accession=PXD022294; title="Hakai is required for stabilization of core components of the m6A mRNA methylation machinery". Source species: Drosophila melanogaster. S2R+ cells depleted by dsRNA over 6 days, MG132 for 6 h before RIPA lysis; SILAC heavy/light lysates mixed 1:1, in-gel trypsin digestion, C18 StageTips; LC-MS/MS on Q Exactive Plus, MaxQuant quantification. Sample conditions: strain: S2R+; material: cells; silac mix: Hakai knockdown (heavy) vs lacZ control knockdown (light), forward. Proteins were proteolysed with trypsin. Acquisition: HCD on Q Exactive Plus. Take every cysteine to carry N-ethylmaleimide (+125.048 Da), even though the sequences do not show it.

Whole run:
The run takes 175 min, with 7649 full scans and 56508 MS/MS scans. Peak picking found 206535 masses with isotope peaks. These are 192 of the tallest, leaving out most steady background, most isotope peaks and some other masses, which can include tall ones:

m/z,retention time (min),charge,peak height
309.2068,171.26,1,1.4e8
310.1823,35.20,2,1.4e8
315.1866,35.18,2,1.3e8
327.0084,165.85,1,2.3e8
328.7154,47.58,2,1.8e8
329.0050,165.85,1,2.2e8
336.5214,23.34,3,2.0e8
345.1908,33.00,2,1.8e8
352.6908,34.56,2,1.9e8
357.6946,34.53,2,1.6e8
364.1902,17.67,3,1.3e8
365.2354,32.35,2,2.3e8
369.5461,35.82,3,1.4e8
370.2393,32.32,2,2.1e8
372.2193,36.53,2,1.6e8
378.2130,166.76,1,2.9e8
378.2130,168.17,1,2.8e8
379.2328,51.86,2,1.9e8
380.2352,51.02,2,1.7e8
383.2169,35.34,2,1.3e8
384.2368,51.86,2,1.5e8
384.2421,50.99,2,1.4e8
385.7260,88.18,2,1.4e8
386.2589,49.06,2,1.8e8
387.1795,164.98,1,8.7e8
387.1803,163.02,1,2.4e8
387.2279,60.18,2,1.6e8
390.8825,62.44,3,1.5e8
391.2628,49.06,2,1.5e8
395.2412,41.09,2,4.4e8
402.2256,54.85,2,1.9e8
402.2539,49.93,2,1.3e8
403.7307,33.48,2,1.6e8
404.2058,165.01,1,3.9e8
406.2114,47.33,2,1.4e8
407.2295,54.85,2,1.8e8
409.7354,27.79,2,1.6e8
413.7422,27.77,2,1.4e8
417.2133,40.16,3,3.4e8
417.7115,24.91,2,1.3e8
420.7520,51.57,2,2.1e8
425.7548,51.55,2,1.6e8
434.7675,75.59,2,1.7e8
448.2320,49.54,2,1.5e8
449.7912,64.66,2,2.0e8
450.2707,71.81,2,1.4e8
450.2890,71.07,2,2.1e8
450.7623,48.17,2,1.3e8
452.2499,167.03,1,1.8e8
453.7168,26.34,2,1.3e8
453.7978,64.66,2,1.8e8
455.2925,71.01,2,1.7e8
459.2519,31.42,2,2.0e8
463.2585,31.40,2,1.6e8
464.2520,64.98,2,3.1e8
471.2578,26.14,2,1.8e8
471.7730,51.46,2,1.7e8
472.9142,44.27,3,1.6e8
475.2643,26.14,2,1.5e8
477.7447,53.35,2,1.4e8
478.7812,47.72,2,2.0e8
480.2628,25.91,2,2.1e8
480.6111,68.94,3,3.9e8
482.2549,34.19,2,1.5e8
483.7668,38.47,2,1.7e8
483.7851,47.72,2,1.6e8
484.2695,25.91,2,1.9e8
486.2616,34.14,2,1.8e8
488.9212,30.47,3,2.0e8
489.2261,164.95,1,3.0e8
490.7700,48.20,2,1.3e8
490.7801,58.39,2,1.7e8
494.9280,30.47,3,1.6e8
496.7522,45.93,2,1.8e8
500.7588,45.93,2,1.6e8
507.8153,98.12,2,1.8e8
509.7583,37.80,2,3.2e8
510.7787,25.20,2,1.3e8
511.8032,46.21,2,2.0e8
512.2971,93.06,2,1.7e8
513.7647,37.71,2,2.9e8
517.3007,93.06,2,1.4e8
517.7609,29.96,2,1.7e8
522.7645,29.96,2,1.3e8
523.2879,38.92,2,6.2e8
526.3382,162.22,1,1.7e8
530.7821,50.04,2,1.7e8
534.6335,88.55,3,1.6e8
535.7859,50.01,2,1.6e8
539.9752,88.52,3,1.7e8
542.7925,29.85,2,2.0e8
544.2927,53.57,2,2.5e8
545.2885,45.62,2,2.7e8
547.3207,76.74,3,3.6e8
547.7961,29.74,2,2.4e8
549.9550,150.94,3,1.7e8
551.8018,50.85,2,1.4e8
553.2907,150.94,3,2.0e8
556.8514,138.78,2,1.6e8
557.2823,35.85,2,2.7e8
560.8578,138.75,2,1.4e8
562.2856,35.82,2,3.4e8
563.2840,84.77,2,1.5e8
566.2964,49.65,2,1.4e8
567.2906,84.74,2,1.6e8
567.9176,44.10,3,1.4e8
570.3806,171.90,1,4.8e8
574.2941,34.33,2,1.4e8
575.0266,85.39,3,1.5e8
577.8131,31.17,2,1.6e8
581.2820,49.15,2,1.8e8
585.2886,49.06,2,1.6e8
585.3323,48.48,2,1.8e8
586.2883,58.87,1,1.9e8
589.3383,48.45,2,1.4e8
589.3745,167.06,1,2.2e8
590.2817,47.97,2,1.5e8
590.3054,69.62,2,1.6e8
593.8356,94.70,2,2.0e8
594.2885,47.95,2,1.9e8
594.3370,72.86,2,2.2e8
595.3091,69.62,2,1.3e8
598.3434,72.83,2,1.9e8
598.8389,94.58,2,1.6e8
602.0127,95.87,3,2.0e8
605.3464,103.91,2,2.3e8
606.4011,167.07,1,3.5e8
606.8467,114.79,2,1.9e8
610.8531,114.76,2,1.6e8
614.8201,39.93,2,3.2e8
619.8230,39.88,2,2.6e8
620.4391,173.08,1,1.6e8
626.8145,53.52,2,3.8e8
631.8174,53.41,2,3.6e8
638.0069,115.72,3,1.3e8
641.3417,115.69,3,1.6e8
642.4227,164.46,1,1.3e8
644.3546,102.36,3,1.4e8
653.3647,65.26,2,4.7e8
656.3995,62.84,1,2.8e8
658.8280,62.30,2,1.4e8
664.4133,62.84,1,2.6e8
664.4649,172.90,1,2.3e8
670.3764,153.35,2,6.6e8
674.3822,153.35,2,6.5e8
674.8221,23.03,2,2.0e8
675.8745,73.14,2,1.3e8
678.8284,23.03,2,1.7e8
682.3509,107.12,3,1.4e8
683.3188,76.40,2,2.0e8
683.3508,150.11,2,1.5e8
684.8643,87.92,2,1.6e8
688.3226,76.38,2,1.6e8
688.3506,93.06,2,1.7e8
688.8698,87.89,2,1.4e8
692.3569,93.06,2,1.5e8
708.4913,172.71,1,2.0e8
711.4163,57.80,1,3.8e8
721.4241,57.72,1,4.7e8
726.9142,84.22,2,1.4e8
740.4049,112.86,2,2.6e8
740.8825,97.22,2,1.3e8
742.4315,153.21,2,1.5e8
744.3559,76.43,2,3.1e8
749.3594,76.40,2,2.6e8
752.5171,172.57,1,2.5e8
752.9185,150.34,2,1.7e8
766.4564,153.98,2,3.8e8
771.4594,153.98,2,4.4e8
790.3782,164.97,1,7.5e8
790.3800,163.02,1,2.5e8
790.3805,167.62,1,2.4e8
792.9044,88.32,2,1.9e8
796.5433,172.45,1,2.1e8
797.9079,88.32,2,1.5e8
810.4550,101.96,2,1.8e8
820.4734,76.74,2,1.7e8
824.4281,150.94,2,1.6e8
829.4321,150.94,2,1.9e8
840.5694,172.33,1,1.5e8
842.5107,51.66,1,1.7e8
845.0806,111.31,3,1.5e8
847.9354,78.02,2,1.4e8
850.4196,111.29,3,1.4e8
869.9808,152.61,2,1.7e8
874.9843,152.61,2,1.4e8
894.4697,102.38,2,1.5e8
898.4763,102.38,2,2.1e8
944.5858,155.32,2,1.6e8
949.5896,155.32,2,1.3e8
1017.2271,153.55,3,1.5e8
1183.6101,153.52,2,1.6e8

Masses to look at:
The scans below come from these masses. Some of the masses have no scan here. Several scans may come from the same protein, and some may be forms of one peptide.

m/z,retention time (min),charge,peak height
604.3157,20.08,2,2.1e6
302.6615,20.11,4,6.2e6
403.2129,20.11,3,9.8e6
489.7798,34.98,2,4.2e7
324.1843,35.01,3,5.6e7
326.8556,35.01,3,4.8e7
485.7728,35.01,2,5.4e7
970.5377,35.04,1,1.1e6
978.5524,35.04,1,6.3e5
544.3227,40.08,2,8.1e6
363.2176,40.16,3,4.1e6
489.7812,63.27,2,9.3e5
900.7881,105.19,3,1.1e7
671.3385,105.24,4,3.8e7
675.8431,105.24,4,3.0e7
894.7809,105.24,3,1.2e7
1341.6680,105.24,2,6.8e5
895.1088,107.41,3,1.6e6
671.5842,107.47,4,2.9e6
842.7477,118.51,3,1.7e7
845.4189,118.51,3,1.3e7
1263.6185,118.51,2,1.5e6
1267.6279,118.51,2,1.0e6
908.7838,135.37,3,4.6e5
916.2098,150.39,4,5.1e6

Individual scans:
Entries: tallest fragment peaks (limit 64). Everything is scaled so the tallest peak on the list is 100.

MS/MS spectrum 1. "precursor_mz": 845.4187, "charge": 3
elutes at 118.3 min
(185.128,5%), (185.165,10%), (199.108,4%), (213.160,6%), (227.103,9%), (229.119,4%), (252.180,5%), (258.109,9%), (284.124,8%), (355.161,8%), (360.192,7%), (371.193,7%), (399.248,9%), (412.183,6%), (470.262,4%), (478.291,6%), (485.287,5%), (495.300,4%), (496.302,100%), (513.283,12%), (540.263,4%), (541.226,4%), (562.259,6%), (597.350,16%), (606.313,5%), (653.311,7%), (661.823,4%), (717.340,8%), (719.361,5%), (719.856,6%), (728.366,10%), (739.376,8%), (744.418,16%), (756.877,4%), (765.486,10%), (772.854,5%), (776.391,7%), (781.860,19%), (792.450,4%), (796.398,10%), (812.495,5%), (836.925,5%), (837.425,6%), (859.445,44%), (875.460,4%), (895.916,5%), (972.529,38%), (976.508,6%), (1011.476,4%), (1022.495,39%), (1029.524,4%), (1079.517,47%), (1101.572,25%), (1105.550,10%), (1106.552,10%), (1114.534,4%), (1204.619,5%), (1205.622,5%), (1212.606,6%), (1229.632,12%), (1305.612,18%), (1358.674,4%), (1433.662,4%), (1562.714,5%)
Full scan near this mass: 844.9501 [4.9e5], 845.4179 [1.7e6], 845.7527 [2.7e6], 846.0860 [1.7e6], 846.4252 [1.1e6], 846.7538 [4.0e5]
Interpretation: VIYHPEGPEGPEQELDFTPPFK[+8.0142], 99%
From: Lysine--tRNA ligase (LysRS, Q8SXM8)
Peak labels:
y3 399.248
y4 496.302
y5 597.350
y6 744.418
y7 859.445
y8 972.529
y9 1101.572
y10 1229.632
y11 1358.674
y12++ 728.366
y13++ 756.877
y18++ 1011.476
b2 213.160
b4 513.283
b6 739.376
b7 796.398
b9 1022.495
b10 1079.517
b10++ 540.263
b12 1305.612
b12++ 653.311
b13 1433.662
b13++ 717.340
b14 1562.714
b14++ 781.860
b16++ 895.916
y4-H2O 478.291
y10-NH3 1212.606
y10-H2O++ 606.313
y12-H2O++ 719.361
y12-NH3++ 719.856
b14-H2O++ 772.854
a2 185.165
a4 485.287
TP internal 199.108
PE internal 227.103
LD internal 229.119
EQ internal 258.109
PEG internal 284.124
PEQ internal 355.161
QEL internal 371.193
GPEQ internal 412.183

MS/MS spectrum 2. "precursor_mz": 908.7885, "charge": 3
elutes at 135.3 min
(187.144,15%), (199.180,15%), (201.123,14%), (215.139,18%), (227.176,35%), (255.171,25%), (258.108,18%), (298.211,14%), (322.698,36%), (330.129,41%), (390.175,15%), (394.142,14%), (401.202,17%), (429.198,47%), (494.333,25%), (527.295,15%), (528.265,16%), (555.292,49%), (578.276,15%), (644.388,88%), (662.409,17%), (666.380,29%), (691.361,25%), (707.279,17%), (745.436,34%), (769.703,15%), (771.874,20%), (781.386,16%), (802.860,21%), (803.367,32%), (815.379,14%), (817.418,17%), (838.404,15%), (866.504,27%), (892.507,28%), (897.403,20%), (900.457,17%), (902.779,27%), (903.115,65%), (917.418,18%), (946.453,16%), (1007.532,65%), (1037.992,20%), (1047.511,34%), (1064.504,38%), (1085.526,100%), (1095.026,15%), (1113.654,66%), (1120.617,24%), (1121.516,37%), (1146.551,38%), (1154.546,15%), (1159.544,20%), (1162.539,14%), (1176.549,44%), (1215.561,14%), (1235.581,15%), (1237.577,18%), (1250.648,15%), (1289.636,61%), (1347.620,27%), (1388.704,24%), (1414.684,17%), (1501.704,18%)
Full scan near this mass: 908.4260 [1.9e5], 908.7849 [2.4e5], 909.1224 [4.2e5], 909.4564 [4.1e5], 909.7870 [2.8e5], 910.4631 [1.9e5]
Interpretation: [+42.0106]-VIYHPEGPEGPEQELDFTPPFKR, 55%
From: Lysine--tRNA ligase (LysRS, Q8SXM8), if the peptide is right
Peak labels:
y5 644.388
y5++ 322.698
y6 745.436
y7 892.507
y8 1007.532
y9 1120.617
y19++ 1085.526
y20+++ 769.703
y21++ 1235.581
b2 255.171
b4 555.292
b6 781.386
b7 838.404
b9 1064.504
b12 1347.620
b14++ 802.860
a2 227.176
a4 527.295
precursor-H2O+++ 902.779
EQ internal 258.108
b14++ 13C 803.367
precursor-H2O+++ 13C 903.115

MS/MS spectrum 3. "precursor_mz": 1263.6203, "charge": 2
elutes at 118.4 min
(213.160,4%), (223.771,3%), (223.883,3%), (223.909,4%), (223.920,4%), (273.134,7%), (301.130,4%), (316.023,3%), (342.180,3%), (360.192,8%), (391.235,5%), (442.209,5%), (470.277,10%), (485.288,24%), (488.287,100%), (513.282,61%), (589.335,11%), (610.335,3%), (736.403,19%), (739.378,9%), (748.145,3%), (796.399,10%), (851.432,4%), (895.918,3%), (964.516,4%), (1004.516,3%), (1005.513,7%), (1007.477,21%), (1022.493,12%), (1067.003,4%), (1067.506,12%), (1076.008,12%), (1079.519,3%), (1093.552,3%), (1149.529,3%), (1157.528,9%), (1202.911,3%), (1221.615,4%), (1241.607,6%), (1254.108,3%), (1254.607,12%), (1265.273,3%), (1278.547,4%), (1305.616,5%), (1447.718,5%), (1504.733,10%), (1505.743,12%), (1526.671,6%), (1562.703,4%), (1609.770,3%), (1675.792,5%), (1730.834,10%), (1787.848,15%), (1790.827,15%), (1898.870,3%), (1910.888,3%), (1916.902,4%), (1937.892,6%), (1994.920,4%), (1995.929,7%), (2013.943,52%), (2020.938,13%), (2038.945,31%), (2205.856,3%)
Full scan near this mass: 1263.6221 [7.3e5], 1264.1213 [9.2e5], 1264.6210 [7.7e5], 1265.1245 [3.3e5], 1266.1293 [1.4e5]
Compared with scan 1, this peptide measures about 8.01 Da lighter. Shared peaks include scan 1's b4, b6, b7, b9, b10, b12, b14 and b16++. Shifted by that mass: scan 1's y3 to 391.235, y4 to 488.287, y5 to 589.335, y6 to 736.403, y7 to 851.432.
Interpretation: VIYHPEGPEGPEQELDFTPPFK, 99%
From: Lysine--tRNA ligase (LysRS, Q8SXM8)
Peak labels:
y3 391.235
y4 488.287
y5 589.335
y6 736.403
y7 851.432
y8 964.516
y9 1093.552
y10 1221.615
y12 1447.718
y13 1504.733
y15 1730.834
y16 1787.848
y17 1916.902
y18 2013.943
y18++ 1007.477
y19++ 1076.008
y20++ 1157.528
b2 213.160
b4 513.282
b5 610.335
b6 739.378
b7 796.399
b9 1022.493
b10 1079.519
b12 1305.616
b14 1562.703
b15 1675.792
b16 1790.827
b16++ 895.918
b17 1937.892
b18 2038.945
y4-H2O 470.277
y17-H2O 1898.870
y18-H2O 1995.929
y19-H2O++ 1067.003
b18-H2O 2020.938
a4 485.288
precursor-H2O++ 1254.607
YH-CO internal 273.134
YH internal 301.130
PPF internal 342.180
y13 13C 1505.743

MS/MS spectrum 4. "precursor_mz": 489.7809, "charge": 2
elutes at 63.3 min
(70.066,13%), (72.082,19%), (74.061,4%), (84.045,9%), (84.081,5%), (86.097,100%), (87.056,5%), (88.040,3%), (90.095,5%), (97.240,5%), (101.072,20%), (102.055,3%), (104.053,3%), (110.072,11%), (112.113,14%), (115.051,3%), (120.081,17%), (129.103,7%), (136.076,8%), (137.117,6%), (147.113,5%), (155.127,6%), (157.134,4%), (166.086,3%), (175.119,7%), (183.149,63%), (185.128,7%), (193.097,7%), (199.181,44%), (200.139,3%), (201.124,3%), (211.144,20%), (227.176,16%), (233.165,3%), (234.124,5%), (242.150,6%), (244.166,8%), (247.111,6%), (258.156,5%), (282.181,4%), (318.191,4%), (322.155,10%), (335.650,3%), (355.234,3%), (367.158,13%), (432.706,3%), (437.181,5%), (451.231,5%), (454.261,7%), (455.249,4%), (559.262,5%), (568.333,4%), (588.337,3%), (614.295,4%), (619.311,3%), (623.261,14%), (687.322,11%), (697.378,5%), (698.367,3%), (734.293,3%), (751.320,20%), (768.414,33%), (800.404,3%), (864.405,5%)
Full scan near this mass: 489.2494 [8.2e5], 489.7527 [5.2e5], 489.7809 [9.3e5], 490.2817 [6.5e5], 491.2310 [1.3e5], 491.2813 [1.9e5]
Interpretation: IAPELYHK[+8.0142], 50%
From: Lysine--tRNA ligase (LysRS, Q8SXM8), if the peptide is right
Peak labels:
y1 155.127
y3 455.249
y4 568.333
y5 697.378
b2 185.128
b3 282.181
y1-H2O 137.117
a2 157.134
imm. P 70.066
imm. E-H2O 84.045
imm. L/I 86.097
imm. E 102.055
imm. H 110.072
imm. Y 136.076

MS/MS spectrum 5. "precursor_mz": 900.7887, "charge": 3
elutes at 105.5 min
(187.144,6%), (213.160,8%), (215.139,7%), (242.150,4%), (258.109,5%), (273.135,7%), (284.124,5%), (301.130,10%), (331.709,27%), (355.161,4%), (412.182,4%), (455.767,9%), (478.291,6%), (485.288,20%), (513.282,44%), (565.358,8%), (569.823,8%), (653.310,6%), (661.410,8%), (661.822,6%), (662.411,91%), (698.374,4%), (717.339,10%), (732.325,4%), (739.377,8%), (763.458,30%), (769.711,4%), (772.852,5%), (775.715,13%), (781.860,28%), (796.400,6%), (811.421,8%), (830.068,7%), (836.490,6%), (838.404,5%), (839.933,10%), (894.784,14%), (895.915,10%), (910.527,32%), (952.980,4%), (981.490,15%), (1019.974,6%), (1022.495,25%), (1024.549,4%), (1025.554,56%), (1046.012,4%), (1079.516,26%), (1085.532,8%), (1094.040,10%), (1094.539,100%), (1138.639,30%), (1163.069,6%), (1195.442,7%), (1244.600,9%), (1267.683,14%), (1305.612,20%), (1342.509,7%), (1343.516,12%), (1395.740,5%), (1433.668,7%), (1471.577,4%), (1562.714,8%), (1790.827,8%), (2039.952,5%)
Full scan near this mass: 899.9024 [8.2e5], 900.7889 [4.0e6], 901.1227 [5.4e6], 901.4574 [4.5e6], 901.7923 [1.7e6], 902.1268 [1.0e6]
Compared with scan 1, this peptide measures about 166.11 Da heavier. The peaks in common include scan 1's b10, b12, b12++, b13, b13++, b14, b14++ and b16++. Moved by the same mass: scan 1's y3 to 565.358 (y4 here), y4 to 662.411 (y5 here), y5 to 763.458 (y6 here), y6 to 910.527 (y7 here), y7 to 1025.554 (y8 here).
Interpretation: VIYHPEGPEGPEQELDFTPPFK[+8.0142]R[+10.0083], 99%
From: Lysine--tRNA ligase (LysRS, Q8SXM8)
Peak labels:
y4 565.358
y5 662.411
y5++ 331.709
y6 763.458
y7 910.527
y7++ 455.767
y8 1025.554
y9 1138.639
y9++ 569.823
y10 1267.683
y11 1395.740
y11++ 698.374
y13++ 811.421
y14++ 839.933
y16++ 952.980
y17++ 981.490
y18++ 1046.012
y19++ 1094.539
y20++ 1163.069
y20+++ 775.715
y21++ 1244.600
y21+++ 830.068
b2 213.160
b4 513.282
b6 739.377
b7 796.400
b9 1022.495
b10 1079.516
b12 1305.612
b12++ 653.310
b13 1433.668
b13++ 717.339
b14 1562.714
b14++ 781.860
b15++ 838.404
b16 1790.827
b16++ 895.915
b18++ 1019.974
y19-H2O++ 1085.532
b14-H2O++ 772.852
a4 485.288
precursor-H2O+++ 894.784
EQ internal 258.109
YH-CO internal 273.135
PEG internal 284.124
YH internal 301.130
PEQ internal 355.161
GPEQ internal 412.182
PPFK[+8.0142] internal 478.291

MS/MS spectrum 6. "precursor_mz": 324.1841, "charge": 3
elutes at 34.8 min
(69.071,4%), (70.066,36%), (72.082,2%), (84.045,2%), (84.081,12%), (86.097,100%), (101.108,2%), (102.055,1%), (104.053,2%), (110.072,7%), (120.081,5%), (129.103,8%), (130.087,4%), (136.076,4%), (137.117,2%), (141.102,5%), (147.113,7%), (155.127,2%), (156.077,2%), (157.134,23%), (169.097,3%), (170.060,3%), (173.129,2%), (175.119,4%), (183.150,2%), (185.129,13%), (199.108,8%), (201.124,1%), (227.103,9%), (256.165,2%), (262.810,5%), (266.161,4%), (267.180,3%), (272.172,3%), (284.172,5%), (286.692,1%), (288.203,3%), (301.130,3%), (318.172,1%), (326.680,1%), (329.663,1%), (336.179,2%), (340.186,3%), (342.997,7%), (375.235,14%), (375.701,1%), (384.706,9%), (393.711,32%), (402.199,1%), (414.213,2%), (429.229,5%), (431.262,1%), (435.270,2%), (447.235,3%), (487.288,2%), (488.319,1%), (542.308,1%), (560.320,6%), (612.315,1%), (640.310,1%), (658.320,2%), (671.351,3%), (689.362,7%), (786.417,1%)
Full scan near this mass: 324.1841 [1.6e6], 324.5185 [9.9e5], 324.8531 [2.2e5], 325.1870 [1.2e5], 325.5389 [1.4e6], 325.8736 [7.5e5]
Interpretation: IAPELYHK, 99%
From: Lysine--tRNA ligase (LysRS, Q8SXM8)
Peak labels:
y1 147.113
y2 284.172
y3 447.235
y4 560.320
y5 689.362
y6 786.417
y6++ 393.711
y6+++ 262.810
y7++ 429.229
b2 185.129
y1-H2O 129.103
y1-NH3 130.087
y2-H2O 266.161
y4-H2O 542.308
y5-H2O 671.351
y5-H2O++ 336.179
y6-H2O++ 384.706
a2 157.134
AP-CO internal 141.102
AP internal 169.097
PE-CO internal 199.108
PE internal 227.103
YH internal 301.130
PEL internal 340.186
LYH internal 414.213
PELYH internal 640.310
imm. P 70.066
imm. E-H2O 84.045
imm. K-NH3 84.081
imm. L/I 86.097
imm. K 101.108
imm. E 102.055
imm. H 110.072
imm. Y 136.076

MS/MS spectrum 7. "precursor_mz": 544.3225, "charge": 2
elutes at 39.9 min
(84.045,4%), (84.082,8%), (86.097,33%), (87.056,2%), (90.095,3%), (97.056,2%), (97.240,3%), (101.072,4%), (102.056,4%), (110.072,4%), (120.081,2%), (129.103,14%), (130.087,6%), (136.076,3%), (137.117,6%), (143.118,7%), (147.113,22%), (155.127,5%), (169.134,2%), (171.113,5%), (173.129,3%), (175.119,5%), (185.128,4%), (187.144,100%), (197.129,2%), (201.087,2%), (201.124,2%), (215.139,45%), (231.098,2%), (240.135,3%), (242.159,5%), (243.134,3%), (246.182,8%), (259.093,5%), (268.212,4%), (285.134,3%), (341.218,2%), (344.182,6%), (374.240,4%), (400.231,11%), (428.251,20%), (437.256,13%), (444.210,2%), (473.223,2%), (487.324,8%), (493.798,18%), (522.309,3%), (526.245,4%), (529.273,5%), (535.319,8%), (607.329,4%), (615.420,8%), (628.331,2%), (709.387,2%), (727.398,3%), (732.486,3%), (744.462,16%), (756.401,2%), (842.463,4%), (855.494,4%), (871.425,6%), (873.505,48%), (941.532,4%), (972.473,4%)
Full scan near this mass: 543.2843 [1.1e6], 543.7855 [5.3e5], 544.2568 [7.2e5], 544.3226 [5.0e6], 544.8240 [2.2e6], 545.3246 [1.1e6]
Interpretation: TLEEKLQVK, 99%
From: Lysine--tRNA ligase (LysRS, Q8SXM8)
Peak labels:
y1 147.113
y2 246.182
y3 374.240
y4 487.324
y5 615.420
y6 744.462
y7 873.505
y7++ 437.256
y8++ 493.798
b2 215.139
b3 344.182
b4 473.223
b7 842.463
b8 941.532
y1-H2O 129.103
y1-NH3 130.087
y7-H2O 855.494
y7-H2O++ 428.251
b2-H2O 197.129
a2 187.144
precursor-H2O++ 535.319
EE-CO internal 231.098
LE internal 243.134
EE internal 259.093
LQV internal 341.218
imm. E-H2O 84.045
imm. K-NH3 84.082
imm. L/I 86.097
imm. Q 101.072
imm. E 102.056

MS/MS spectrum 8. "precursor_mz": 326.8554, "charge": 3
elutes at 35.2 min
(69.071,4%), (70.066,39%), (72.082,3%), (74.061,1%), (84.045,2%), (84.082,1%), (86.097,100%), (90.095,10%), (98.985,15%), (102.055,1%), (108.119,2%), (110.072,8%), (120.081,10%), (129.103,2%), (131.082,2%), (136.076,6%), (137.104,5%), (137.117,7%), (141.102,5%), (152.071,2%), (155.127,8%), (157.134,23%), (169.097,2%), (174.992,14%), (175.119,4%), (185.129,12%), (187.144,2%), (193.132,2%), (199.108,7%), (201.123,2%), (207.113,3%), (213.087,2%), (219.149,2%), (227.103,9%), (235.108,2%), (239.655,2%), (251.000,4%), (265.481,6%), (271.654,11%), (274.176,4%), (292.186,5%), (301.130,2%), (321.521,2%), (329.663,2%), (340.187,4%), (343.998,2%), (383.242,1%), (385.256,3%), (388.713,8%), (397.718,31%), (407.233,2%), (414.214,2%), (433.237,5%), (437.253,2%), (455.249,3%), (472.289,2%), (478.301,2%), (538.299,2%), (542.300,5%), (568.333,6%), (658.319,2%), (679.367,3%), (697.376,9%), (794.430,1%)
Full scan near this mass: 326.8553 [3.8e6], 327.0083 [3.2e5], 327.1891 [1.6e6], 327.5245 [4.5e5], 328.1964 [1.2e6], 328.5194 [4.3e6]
Against scan 6, this peptide measures about 8.01 Da heavier. Shared peaks include scan 6's b2. Shifted by that mass: scan 6's y1 to 155.127, y2 to 292.186, y3 to 455.249, y4 to 568.333, y5 to 697.376.
Interpretation: IAPELYHK[+8.0142], 99%
From: Lysine--tRNA ligase (LysRS, Q8SXM8)
Peak labels:
y1 155.127
y2 292.186
y3 455.249
y4 568.333
y5 697.376
y6 794.430
y6++ 397.718
y6+++ 265.481
y7++ 433.237
b2 185.129
y1-H2O 137.117
y2-H2O 274.176
y5-H2O 679.367
y5-H2O++ 340.187
y6-H2O++ 388.713
a2 157.134
AP-CO internal 141.102
AP internal 169.097
PE-CO internal 199.108
PE internal 227.103
YH internal 301.130
LYH internal 414.214
imm. P 70.066
imm. E-H2O 84.045
imm. L/I 86.097
imm. E 102.055
imm. H 110.072
imm. Y 136.076

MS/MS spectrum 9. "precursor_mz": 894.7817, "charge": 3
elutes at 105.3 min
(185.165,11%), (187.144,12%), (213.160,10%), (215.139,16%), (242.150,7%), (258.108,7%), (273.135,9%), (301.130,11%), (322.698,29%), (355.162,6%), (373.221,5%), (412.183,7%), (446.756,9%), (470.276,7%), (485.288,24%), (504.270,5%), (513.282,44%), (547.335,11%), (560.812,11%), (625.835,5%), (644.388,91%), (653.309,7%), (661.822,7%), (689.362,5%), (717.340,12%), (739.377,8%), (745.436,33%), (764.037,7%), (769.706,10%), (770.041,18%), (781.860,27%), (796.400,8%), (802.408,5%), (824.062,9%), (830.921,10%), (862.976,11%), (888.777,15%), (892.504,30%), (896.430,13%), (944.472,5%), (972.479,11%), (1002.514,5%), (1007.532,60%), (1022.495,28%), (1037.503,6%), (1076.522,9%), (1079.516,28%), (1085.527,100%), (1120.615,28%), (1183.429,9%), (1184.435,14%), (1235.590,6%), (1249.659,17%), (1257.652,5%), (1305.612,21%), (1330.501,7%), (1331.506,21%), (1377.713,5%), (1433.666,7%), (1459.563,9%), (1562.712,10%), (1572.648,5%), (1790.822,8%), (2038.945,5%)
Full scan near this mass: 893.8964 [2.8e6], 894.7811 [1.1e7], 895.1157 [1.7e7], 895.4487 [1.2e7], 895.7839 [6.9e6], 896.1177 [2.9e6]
Compared with scan 3, the neutral mass is about 156.10 Da heavier. The peaks in common include scan 3's b6, b7, b9, b10, b12, b14, b16 and b18. Shifted by that mass: that scan's y3 to 547.335 (y4 here), y4 to 644.388 (y5 here), y5 to 745.436 (y6 here), y6 to 892.504 (y7 here), y7 to 1007.532 (y8 here).
Interpretation: VIYHPEGPEGPEQELDFTPPFKR, 99%
From: Lysine--tRNA ligase (LysRS, Q8SXM8)
Peak labels:
y4 547.335
y5 644.388
y5++ 322.698
y6 745.436
y6++ 373.221
y7 892.504
y7++ 446.756
y8 1007.532
y8++ 504.270
y9 1120.615
y9++ 560.812
y10 1249.659
y11 1377.713
y11++ 689.362
y13++ 802.408
y14++ 830.921
y17++ 972.479
y19++ 1085.527
y20+++ 769.706
y21++ 1235.590
y21+++ 824.062
b2 213.160
b4 513.282
b6 739.377
b7 796.400
b9 1022.495
b10 1079.516
b12 1305.612
b12++ 653.309
b13 1433.666
b13++ 717.340
b14 1562.712
b14++ 781.860
b16 1790.822
b18 2038.945
y19-H2O++ 1076.522
a2 185.165
a4 485.288
precursor-H2O+++ 888.777
EQ internal 258.108
YH-CO internal 273.135
YH internal 301.130
PEQ internal 355.162
GPEQ internal 412.183
PPFK internal 470.276
y20+++ 13C 770.041

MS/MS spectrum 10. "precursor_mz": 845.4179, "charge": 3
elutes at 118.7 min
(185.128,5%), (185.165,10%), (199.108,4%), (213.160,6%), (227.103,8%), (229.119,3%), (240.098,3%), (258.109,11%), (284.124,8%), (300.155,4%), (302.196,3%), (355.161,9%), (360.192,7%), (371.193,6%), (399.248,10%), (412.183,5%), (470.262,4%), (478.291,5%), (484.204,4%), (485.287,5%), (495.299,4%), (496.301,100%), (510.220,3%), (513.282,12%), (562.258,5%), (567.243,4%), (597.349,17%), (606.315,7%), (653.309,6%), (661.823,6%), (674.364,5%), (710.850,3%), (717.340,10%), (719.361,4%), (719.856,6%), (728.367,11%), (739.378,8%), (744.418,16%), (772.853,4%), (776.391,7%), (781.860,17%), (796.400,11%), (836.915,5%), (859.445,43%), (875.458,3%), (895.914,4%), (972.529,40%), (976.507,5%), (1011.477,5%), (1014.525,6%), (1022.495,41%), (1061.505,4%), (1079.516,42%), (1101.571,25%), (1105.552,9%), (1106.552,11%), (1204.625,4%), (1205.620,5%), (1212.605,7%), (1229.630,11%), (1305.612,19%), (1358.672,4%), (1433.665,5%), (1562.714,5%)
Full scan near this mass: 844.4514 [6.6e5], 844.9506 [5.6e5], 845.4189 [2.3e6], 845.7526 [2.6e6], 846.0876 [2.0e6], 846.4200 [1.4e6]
Same precursor as scan 1 and at about the same time. Recurring here: that scan's y6, y7, y8, y9, y10, y11, y12++ and y18++.
Interpretation: VIYHPEGPEGPEQELDFTPPFK[+8.0142], 99%
From: Lysine--tRNA ligase (LysRS, Q8SXM8)
Peak labels:
y2 302.196
y3 399.248
y4 496.301
y5 597.349
y6 744.418
y7 859.445
y8 972.529
y9 1101.571
y10 1229.630
y11 1358.672
y12++ 728.367
y18++ 1011.477
b2 213.160
b4 513.282
b6 739.378
b7 796.400
b9 1022.495
b10 1079.516
b12 1305.612
b12++ 653.309
b13 1433.665
b13++ 717.340
b14 1562.714
b14++ 781.860
b16++ 895.914
y4-H2O 478.291
y10-NH3 1212.605
y10-H2O++ 606.315
y12-H2O++ 719.361
y12-NH3++ 719.856
b10-H2O 1061.505
b14-H2O++ 772.853
a2 185.165
a4 485.287
TP internal 199.108
PE internal 227.103
LD internal 229.119
EQ-H2O internal 240.098
EQ internal 258.109
PEG internal 284.124
PEQ internal 355.161
QEL internal 371.193
GPEQ internal 412.183
PEQE internal 484.204
PEGPE internal 510.220
PEGPEG internal 567.243

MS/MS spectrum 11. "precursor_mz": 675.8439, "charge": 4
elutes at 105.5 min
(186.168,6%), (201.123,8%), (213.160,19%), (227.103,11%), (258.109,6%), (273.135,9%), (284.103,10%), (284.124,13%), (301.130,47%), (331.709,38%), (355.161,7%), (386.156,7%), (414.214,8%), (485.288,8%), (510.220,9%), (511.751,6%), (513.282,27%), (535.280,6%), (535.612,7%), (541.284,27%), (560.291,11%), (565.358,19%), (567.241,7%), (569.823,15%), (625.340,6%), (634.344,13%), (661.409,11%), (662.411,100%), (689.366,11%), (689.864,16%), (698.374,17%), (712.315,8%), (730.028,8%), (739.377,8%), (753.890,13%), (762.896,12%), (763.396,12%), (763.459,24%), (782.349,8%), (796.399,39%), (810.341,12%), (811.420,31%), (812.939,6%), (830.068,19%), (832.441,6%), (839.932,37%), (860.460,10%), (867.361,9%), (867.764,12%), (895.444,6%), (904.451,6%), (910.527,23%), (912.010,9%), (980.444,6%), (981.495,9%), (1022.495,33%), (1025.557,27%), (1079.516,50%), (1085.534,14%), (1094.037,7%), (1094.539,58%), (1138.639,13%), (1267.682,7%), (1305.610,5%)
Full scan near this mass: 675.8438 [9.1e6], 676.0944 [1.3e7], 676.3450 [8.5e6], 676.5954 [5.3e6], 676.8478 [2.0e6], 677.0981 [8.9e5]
The same neutral mass as scan 5, in a different charge state and at about the same time. Shared peaks include scan 5's y9++, y10, y11++, y13++, y14++, y17++, y19++ and y21+++.
Interpretation: VIYHPEGPEGPEQELDFTPPFK[+8.0142]R[+10.0083], 99%
From: Lysine--tRNA ligase (LysRS, Q8SXM8)
Peak labels:
y4 565.358
y5 662.411
y5++ 331.709
y6 763.459
y7 910.527
y8 1025.557
y9 1138.639
y9++ 569.823
y10 1267.682
y10++ 634.344
y11++ 698.374
y12++ 762.896
y13++ 811.420
y13+++ 541.284
y14++ 839.932
y14+++ 560.291
y15++ 904.451
y17++ 981.495
y19++ 1094.539
y19+++ 730.028
y21+++ 830.068
y22+++ 867.764
b2 213.160
b4 513.282
b6 739.377
b7 796.399
b9 1022.495
b9++ 511.751
b10 1079.516
b12 1305.610
y10-H2O++ 625.340
y11-H2O++ 689.366
y11-NH3++ 689.864
y12-H2O++ 753.890
y15-H2O++ 895.444
y19-H2O++ 1085.534
a4 485.288
PE internal 227.103
EQ internal 258.109
YH-CO internal 273.135
PEG internal 284.124
YH internal 301.130
PEQ internal 355.161
IYH internal 414.214
PEGPE internal 510.220
PEGPEG internal 567.241
PEQELD internal 712.315
y12++ 13C 763.396

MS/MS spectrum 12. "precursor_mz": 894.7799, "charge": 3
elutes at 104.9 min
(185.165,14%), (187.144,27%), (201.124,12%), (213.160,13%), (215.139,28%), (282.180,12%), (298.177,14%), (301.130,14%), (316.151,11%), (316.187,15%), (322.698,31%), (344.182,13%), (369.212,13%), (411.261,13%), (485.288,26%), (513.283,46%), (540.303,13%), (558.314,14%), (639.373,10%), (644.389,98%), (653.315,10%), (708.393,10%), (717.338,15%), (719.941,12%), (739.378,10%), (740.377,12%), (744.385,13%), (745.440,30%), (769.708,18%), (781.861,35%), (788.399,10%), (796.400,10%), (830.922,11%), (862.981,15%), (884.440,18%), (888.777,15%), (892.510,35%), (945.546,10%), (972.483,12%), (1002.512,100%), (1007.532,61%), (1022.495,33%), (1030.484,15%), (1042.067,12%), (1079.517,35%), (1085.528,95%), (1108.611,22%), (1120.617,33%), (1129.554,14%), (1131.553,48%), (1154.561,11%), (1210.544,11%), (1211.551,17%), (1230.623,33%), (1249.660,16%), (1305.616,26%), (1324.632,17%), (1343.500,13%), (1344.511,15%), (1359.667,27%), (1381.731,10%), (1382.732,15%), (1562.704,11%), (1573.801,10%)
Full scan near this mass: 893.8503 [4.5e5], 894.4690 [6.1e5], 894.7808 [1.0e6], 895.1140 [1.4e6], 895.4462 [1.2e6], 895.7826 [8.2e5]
Same precursor as scan 9 and at about the same time. The peaks in common include that scan's y7, y8, y9, y10, y14++, y17++, y19++ and y20+++.
Interpretation: VIYHPEGPEGPEQELDFTPPFKR, 99%
From: Lysine--tRNA ligase (LysRS, Q8SXM8)
Peak labels:
y5 644.389
y5++ 322.698
y6 745.440
y7 892.510
y8 1007.532
y9 1120.617
y10 1249.660
y14++ 830.922
y17++ 972.483
y19++ 1085.528
y20+++ 769.708
b2 213.160
b4 513.283
b6 739.378
b7 796.400
b9 1022.495
b10 1079.517
b12 1305.616
b12++ 653.315
b13++ 717.338
b14 1562.704
b14++ 781.861
a2 185.165
a4 485.288
precursor-H2O+++ 888.777
YH internal 301.130

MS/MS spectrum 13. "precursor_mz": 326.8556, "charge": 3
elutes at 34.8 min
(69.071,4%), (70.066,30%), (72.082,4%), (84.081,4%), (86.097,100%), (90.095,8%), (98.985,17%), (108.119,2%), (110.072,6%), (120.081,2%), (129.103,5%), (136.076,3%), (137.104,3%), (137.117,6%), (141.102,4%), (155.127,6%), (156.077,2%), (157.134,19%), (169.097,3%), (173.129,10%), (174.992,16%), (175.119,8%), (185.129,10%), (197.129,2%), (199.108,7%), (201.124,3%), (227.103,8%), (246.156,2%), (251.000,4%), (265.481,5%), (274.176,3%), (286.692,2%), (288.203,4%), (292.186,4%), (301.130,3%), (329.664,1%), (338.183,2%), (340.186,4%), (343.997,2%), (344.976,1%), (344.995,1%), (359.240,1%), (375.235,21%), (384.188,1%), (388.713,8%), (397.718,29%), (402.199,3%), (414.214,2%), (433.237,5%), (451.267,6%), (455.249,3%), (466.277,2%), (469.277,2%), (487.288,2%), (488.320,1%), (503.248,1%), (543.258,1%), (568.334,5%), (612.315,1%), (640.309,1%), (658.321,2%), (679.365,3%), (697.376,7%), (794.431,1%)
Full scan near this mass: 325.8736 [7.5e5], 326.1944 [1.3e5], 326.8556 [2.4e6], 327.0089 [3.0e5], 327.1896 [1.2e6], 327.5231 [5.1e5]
Same precursor as scan 8 and at about the same time. The peaks in common include that scan's y2, y3, y4, y5, y6, y6++, y6+++ and y7++.
Interpretation: IAPELYHK[+8.0142], 99%
From: Lysine--tRNA ligase (LysRS, Q8SXM8)
Peak labels:
y1 155.127
y2 292.186
y3 455.249
y4 568.334
y5 697.376
y6 794.431
y6++ 397.718
y6+++ 265.481
y7++ 433.237
b2 185.129
y1-H2O 137.117
y2-H2O 274.176
y5-H2O 679.365
y5-H2O++ 340.186
y6-H2O++ 388.713
a2 157.134
AP-CO internal 141.102
AP internal 169.097
PE-CO internal 199.108
PE internal 227.103
YH internal 301.130
LYH internal 414.214
PELY internal 503.248
ELYH internal 543.258
PELYH internal 640.309
imm. P 70.066
imm. L/I 86.097
imm. H 110.072
imm. Y 136.076

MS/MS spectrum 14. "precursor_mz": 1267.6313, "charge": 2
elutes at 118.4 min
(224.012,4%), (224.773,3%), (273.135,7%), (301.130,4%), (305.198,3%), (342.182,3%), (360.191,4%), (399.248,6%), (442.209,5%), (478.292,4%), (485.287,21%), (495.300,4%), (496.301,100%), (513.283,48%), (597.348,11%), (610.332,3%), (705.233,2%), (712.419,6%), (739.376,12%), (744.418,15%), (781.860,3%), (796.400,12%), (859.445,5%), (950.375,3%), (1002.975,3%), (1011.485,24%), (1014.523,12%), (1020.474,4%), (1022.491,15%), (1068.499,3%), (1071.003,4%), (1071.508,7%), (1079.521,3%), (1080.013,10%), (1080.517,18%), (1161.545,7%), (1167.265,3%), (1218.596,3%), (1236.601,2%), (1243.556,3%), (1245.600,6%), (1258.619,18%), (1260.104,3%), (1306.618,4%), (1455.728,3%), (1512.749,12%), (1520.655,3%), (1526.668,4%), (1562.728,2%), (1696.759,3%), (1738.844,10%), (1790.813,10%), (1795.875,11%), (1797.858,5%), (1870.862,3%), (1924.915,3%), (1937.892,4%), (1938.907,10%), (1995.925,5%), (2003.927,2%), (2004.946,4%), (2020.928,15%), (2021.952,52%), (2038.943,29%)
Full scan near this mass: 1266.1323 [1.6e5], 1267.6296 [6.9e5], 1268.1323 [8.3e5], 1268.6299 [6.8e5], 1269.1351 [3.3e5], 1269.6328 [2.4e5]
The same neutral mass as scan 1, at another charge and at about the same time. The peaks in common include scan 1's b10, b14++, y3, y4, y5, y6, y7 and y18++.
Interpretation: VIYHPEGPEGPEQELDFTPPFK[+8.0142], 90%
From: Lysine--tRNA ligase (LysRS, Q8SXM8)
Peak labels:
y3 399.248
y4 496.301
y5 597.348
y6 744.418
y7 859.445
y12 1455.728
y13 1512.749
y15 1738.844
y16 1795.875
y17 1924.915
y18 2021.952
y18++ 1011.485
y19++ 1080.013
y20++ 1161.545
b4 513.283
b5 610.332
b6 739.376
b7 796.400
b9 1022.491
b10 1079.521
b14++ 781.860
b16 1790.813
b17 1937.892
b18 2038.943
b19++ 1068.499
y4-H2O 478.292
y18-NH3 2004.946
y18-NH3++ 1002.975
y19-H2O++ 1071.003
y19-NH3++ 1071.508
b18-H2O 2020.928
a4 485.287
precursor-H2O++ 1258.619
YH-CO internal 273.135
YH internal 301.130
PPF internal 342.182
y19++ 13C 1080.517

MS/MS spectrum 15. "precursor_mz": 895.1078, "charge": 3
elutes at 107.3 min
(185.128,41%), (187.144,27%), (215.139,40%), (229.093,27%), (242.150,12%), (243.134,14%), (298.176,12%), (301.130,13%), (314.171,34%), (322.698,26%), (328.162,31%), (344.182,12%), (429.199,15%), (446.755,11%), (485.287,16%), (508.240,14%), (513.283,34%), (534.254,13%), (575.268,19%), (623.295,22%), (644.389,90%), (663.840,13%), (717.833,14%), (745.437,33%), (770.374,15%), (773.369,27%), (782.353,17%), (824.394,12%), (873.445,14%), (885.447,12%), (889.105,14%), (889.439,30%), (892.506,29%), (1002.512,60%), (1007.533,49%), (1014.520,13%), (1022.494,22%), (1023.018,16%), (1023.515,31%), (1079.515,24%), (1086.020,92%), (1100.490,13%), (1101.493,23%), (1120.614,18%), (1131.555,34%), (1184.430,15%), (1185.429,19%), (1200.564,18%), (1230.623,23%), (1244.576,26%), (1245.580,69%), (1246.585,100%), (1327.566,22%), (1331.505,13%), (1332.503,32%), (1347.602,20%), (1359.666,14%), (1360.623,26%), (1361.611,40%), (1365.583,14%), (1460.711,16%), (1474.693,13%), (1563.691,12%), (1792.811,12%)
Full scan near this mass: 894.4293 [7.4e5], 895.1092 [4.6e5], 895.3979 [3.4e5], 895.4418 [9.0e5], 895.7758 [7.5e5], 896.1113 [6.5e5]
Against scan 9, the neutral mass is about 0.98 Da heavier. The peaks in common include that scan's b10, y5, y5++, y6, y7, y7++, y8 and y9. Shifted by that mass, divided by the ion's charge: that scan's b13++ to 717.833, b14 to 1563.691, b14++ to 782.353, y19++ to 1086.020, y21+++ to 824.394.
Interpretation: VIYHPEGPEGPEQ[+0.9840]ELDFTPPFKR, 85%
From: Lysine--tRNA ligase (LysRS, Q8SXM8)
Peak labels:
y5 644.389
y5++ 322.698
y6 745.437
y7 892.506
y7++ 446.755
y8 1007.533
y9 1120.614
y19++ 1086.020
y21+++ 824.394
b4 513.283
b9 1022.494
b10 1079.515
b13++ 717.833
b14 1563.691
b14++ 782.353
b22-NH3++ 1246.585
a4 485.287
precursor-H2O+++ 889.105
precursor-NH3+++ 889.439

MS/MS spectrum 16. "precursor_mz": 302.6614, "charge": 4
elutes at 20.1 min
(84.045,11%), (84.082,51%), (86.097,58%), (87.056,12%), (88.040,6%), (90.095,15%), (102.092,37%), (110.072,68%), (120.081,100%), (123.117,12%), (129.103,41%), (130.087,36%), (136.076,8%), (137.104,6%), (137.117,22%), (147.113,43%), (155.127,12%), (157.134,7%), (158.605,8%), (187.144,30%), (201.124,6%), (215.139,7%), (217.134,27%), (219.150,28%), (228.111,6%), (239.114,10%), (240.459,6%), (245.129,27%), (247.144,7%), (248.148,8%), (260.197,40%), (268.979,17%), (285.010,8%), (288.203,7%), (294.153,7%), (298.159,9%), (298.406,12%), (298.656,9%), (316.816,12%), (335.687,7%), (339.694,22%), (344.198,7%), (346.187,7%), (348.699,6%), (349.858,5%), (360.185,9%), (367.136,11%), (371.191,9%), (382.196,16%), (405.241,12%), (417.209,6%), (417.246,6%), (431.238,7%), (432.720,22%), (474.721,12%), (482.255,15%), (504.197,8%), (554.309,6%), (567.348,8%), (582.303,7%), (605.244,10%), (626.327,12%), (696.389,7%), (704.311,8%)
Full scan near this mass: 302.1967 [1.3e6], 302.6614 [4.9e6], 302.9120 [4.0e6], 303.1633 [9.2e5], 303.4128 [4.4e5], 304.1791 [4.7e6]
Interpretation: PFVTHHNDLK, 99%
From: Lysine--tRNA ligase (LysRS, Q8SXM8)
Peak labels:
y1 147.113
y2 260.197
y5 626.327
y6++ 382.196
y7++ 432.720
y8++ 482.255
b2 245.129
b3 344.198
b5 582.303
b6++ 360.185
b6+++ 240.459
b7++ 417.209
b8++ 474.721
b8+++ 316.816
y1-H2O 129.103
y1-NH3 130.087
a2 217.134
a5 554.309
precursor-H2O++++ 298.159
precursor-NH3++++ 298.406
VT internal 201.124
FV-CO internal 219.150
TH internal 239.114
FV internal 247.144
HND internal 367.136
HHND internal 504.197
imm. K-NH3 84.082
imm. L/I 86.097
imm. N 87.056
imm. D 88.040
imm. H 110.072
imm. F 120.081
precursor-NH3++++ 13C 298.656

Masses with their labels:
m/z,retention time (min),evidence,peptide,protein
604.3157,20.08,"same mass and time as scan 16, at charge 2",PFVTHHNDLK,LysRS
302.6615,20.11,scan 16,PFVTHHNDLK,LysRS
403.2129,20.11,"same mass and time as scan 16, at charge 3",PFVTHHNDLK,LysRS
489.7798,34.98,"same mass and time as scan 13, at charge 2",IAPELYHK[+8.0142],LysRS
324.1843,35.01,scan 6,IAPELYHK,LysRS
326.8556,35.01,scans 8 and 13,IAPELYHK[+8.0142],LysRS
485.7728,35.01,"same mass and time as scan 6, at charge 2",IAPELYHK,LysRS
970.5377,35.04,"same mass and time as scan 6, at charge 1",IAPELYHK,LysRS
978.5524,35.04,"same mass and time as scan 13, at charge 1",IAPELYHK[+8.0142],LysRS
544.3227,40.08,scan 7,TLEEKLQVK,LysRS
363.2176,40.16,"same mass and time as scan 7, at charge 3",TLEEKLQVK,LysRS
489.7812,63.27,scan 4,IAPELYHK[+8.0142] (only a guess),"LysRS, if the peptide is right"
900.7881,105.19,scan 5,VIYHPEGPEGPEQELDFTPPFK[+8.0142]R[+10.0083],LysRS
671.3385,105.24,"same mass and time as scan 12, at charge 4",VIYHPEGPEGPEQELDFTPPFKR,LysRS
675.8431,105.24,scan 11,VIYHPEGPEGPEQELDFTPPFK[+8.0142]R[+10.0083],LysRS
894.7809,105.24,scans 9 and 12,VIYHPEGPEGPEQELDFTPPFKR,LysRS
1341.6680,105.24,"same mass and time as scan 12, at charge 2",VIYHPEGPEGPEQELDFTPPFKR,LysRS
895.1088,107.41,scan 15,VIYHPEGPEGPEQ[+0.9840]ELDFTPPFKR,LysRS
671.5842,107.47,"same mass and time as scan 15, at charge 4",VIYHPEGPEGPEQ[+0.9840]ELDFTPPFKR,LysRS
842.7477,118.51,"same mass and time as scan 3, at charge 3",VIYHPEGPEGPEQELDFTPPFK,LysRS
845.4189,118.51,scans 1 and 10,VIYHPEGPEGPEQELDFTPPFK[+8.0142],LysRS
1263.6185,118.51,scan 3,VIYHPEGPEGPEQELDFTPPFK,LysRS
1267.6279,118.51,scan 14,VIYHPEGPEGPEQELDFTPPFK[+8.0142],LysRS
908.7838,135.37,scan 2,[+42.0106]-VIYHPEGPEGPEQELDFTPPFKR (uncertain),"LysRS, if the peptide is right"
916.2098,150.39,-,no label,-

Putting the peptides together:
- Scans 1, 3, 5, 6, 7, 8, 9, 10, 11, 12, 13, 14, 15 and 16: 5 peptides of Lysine--tRNA ligase (LysRS, Q8SXM8). These scans cover residues 265-274, 281-288, 354-376 and 382-390 of its 574 residues. Scans 2 and 4 may belong here too.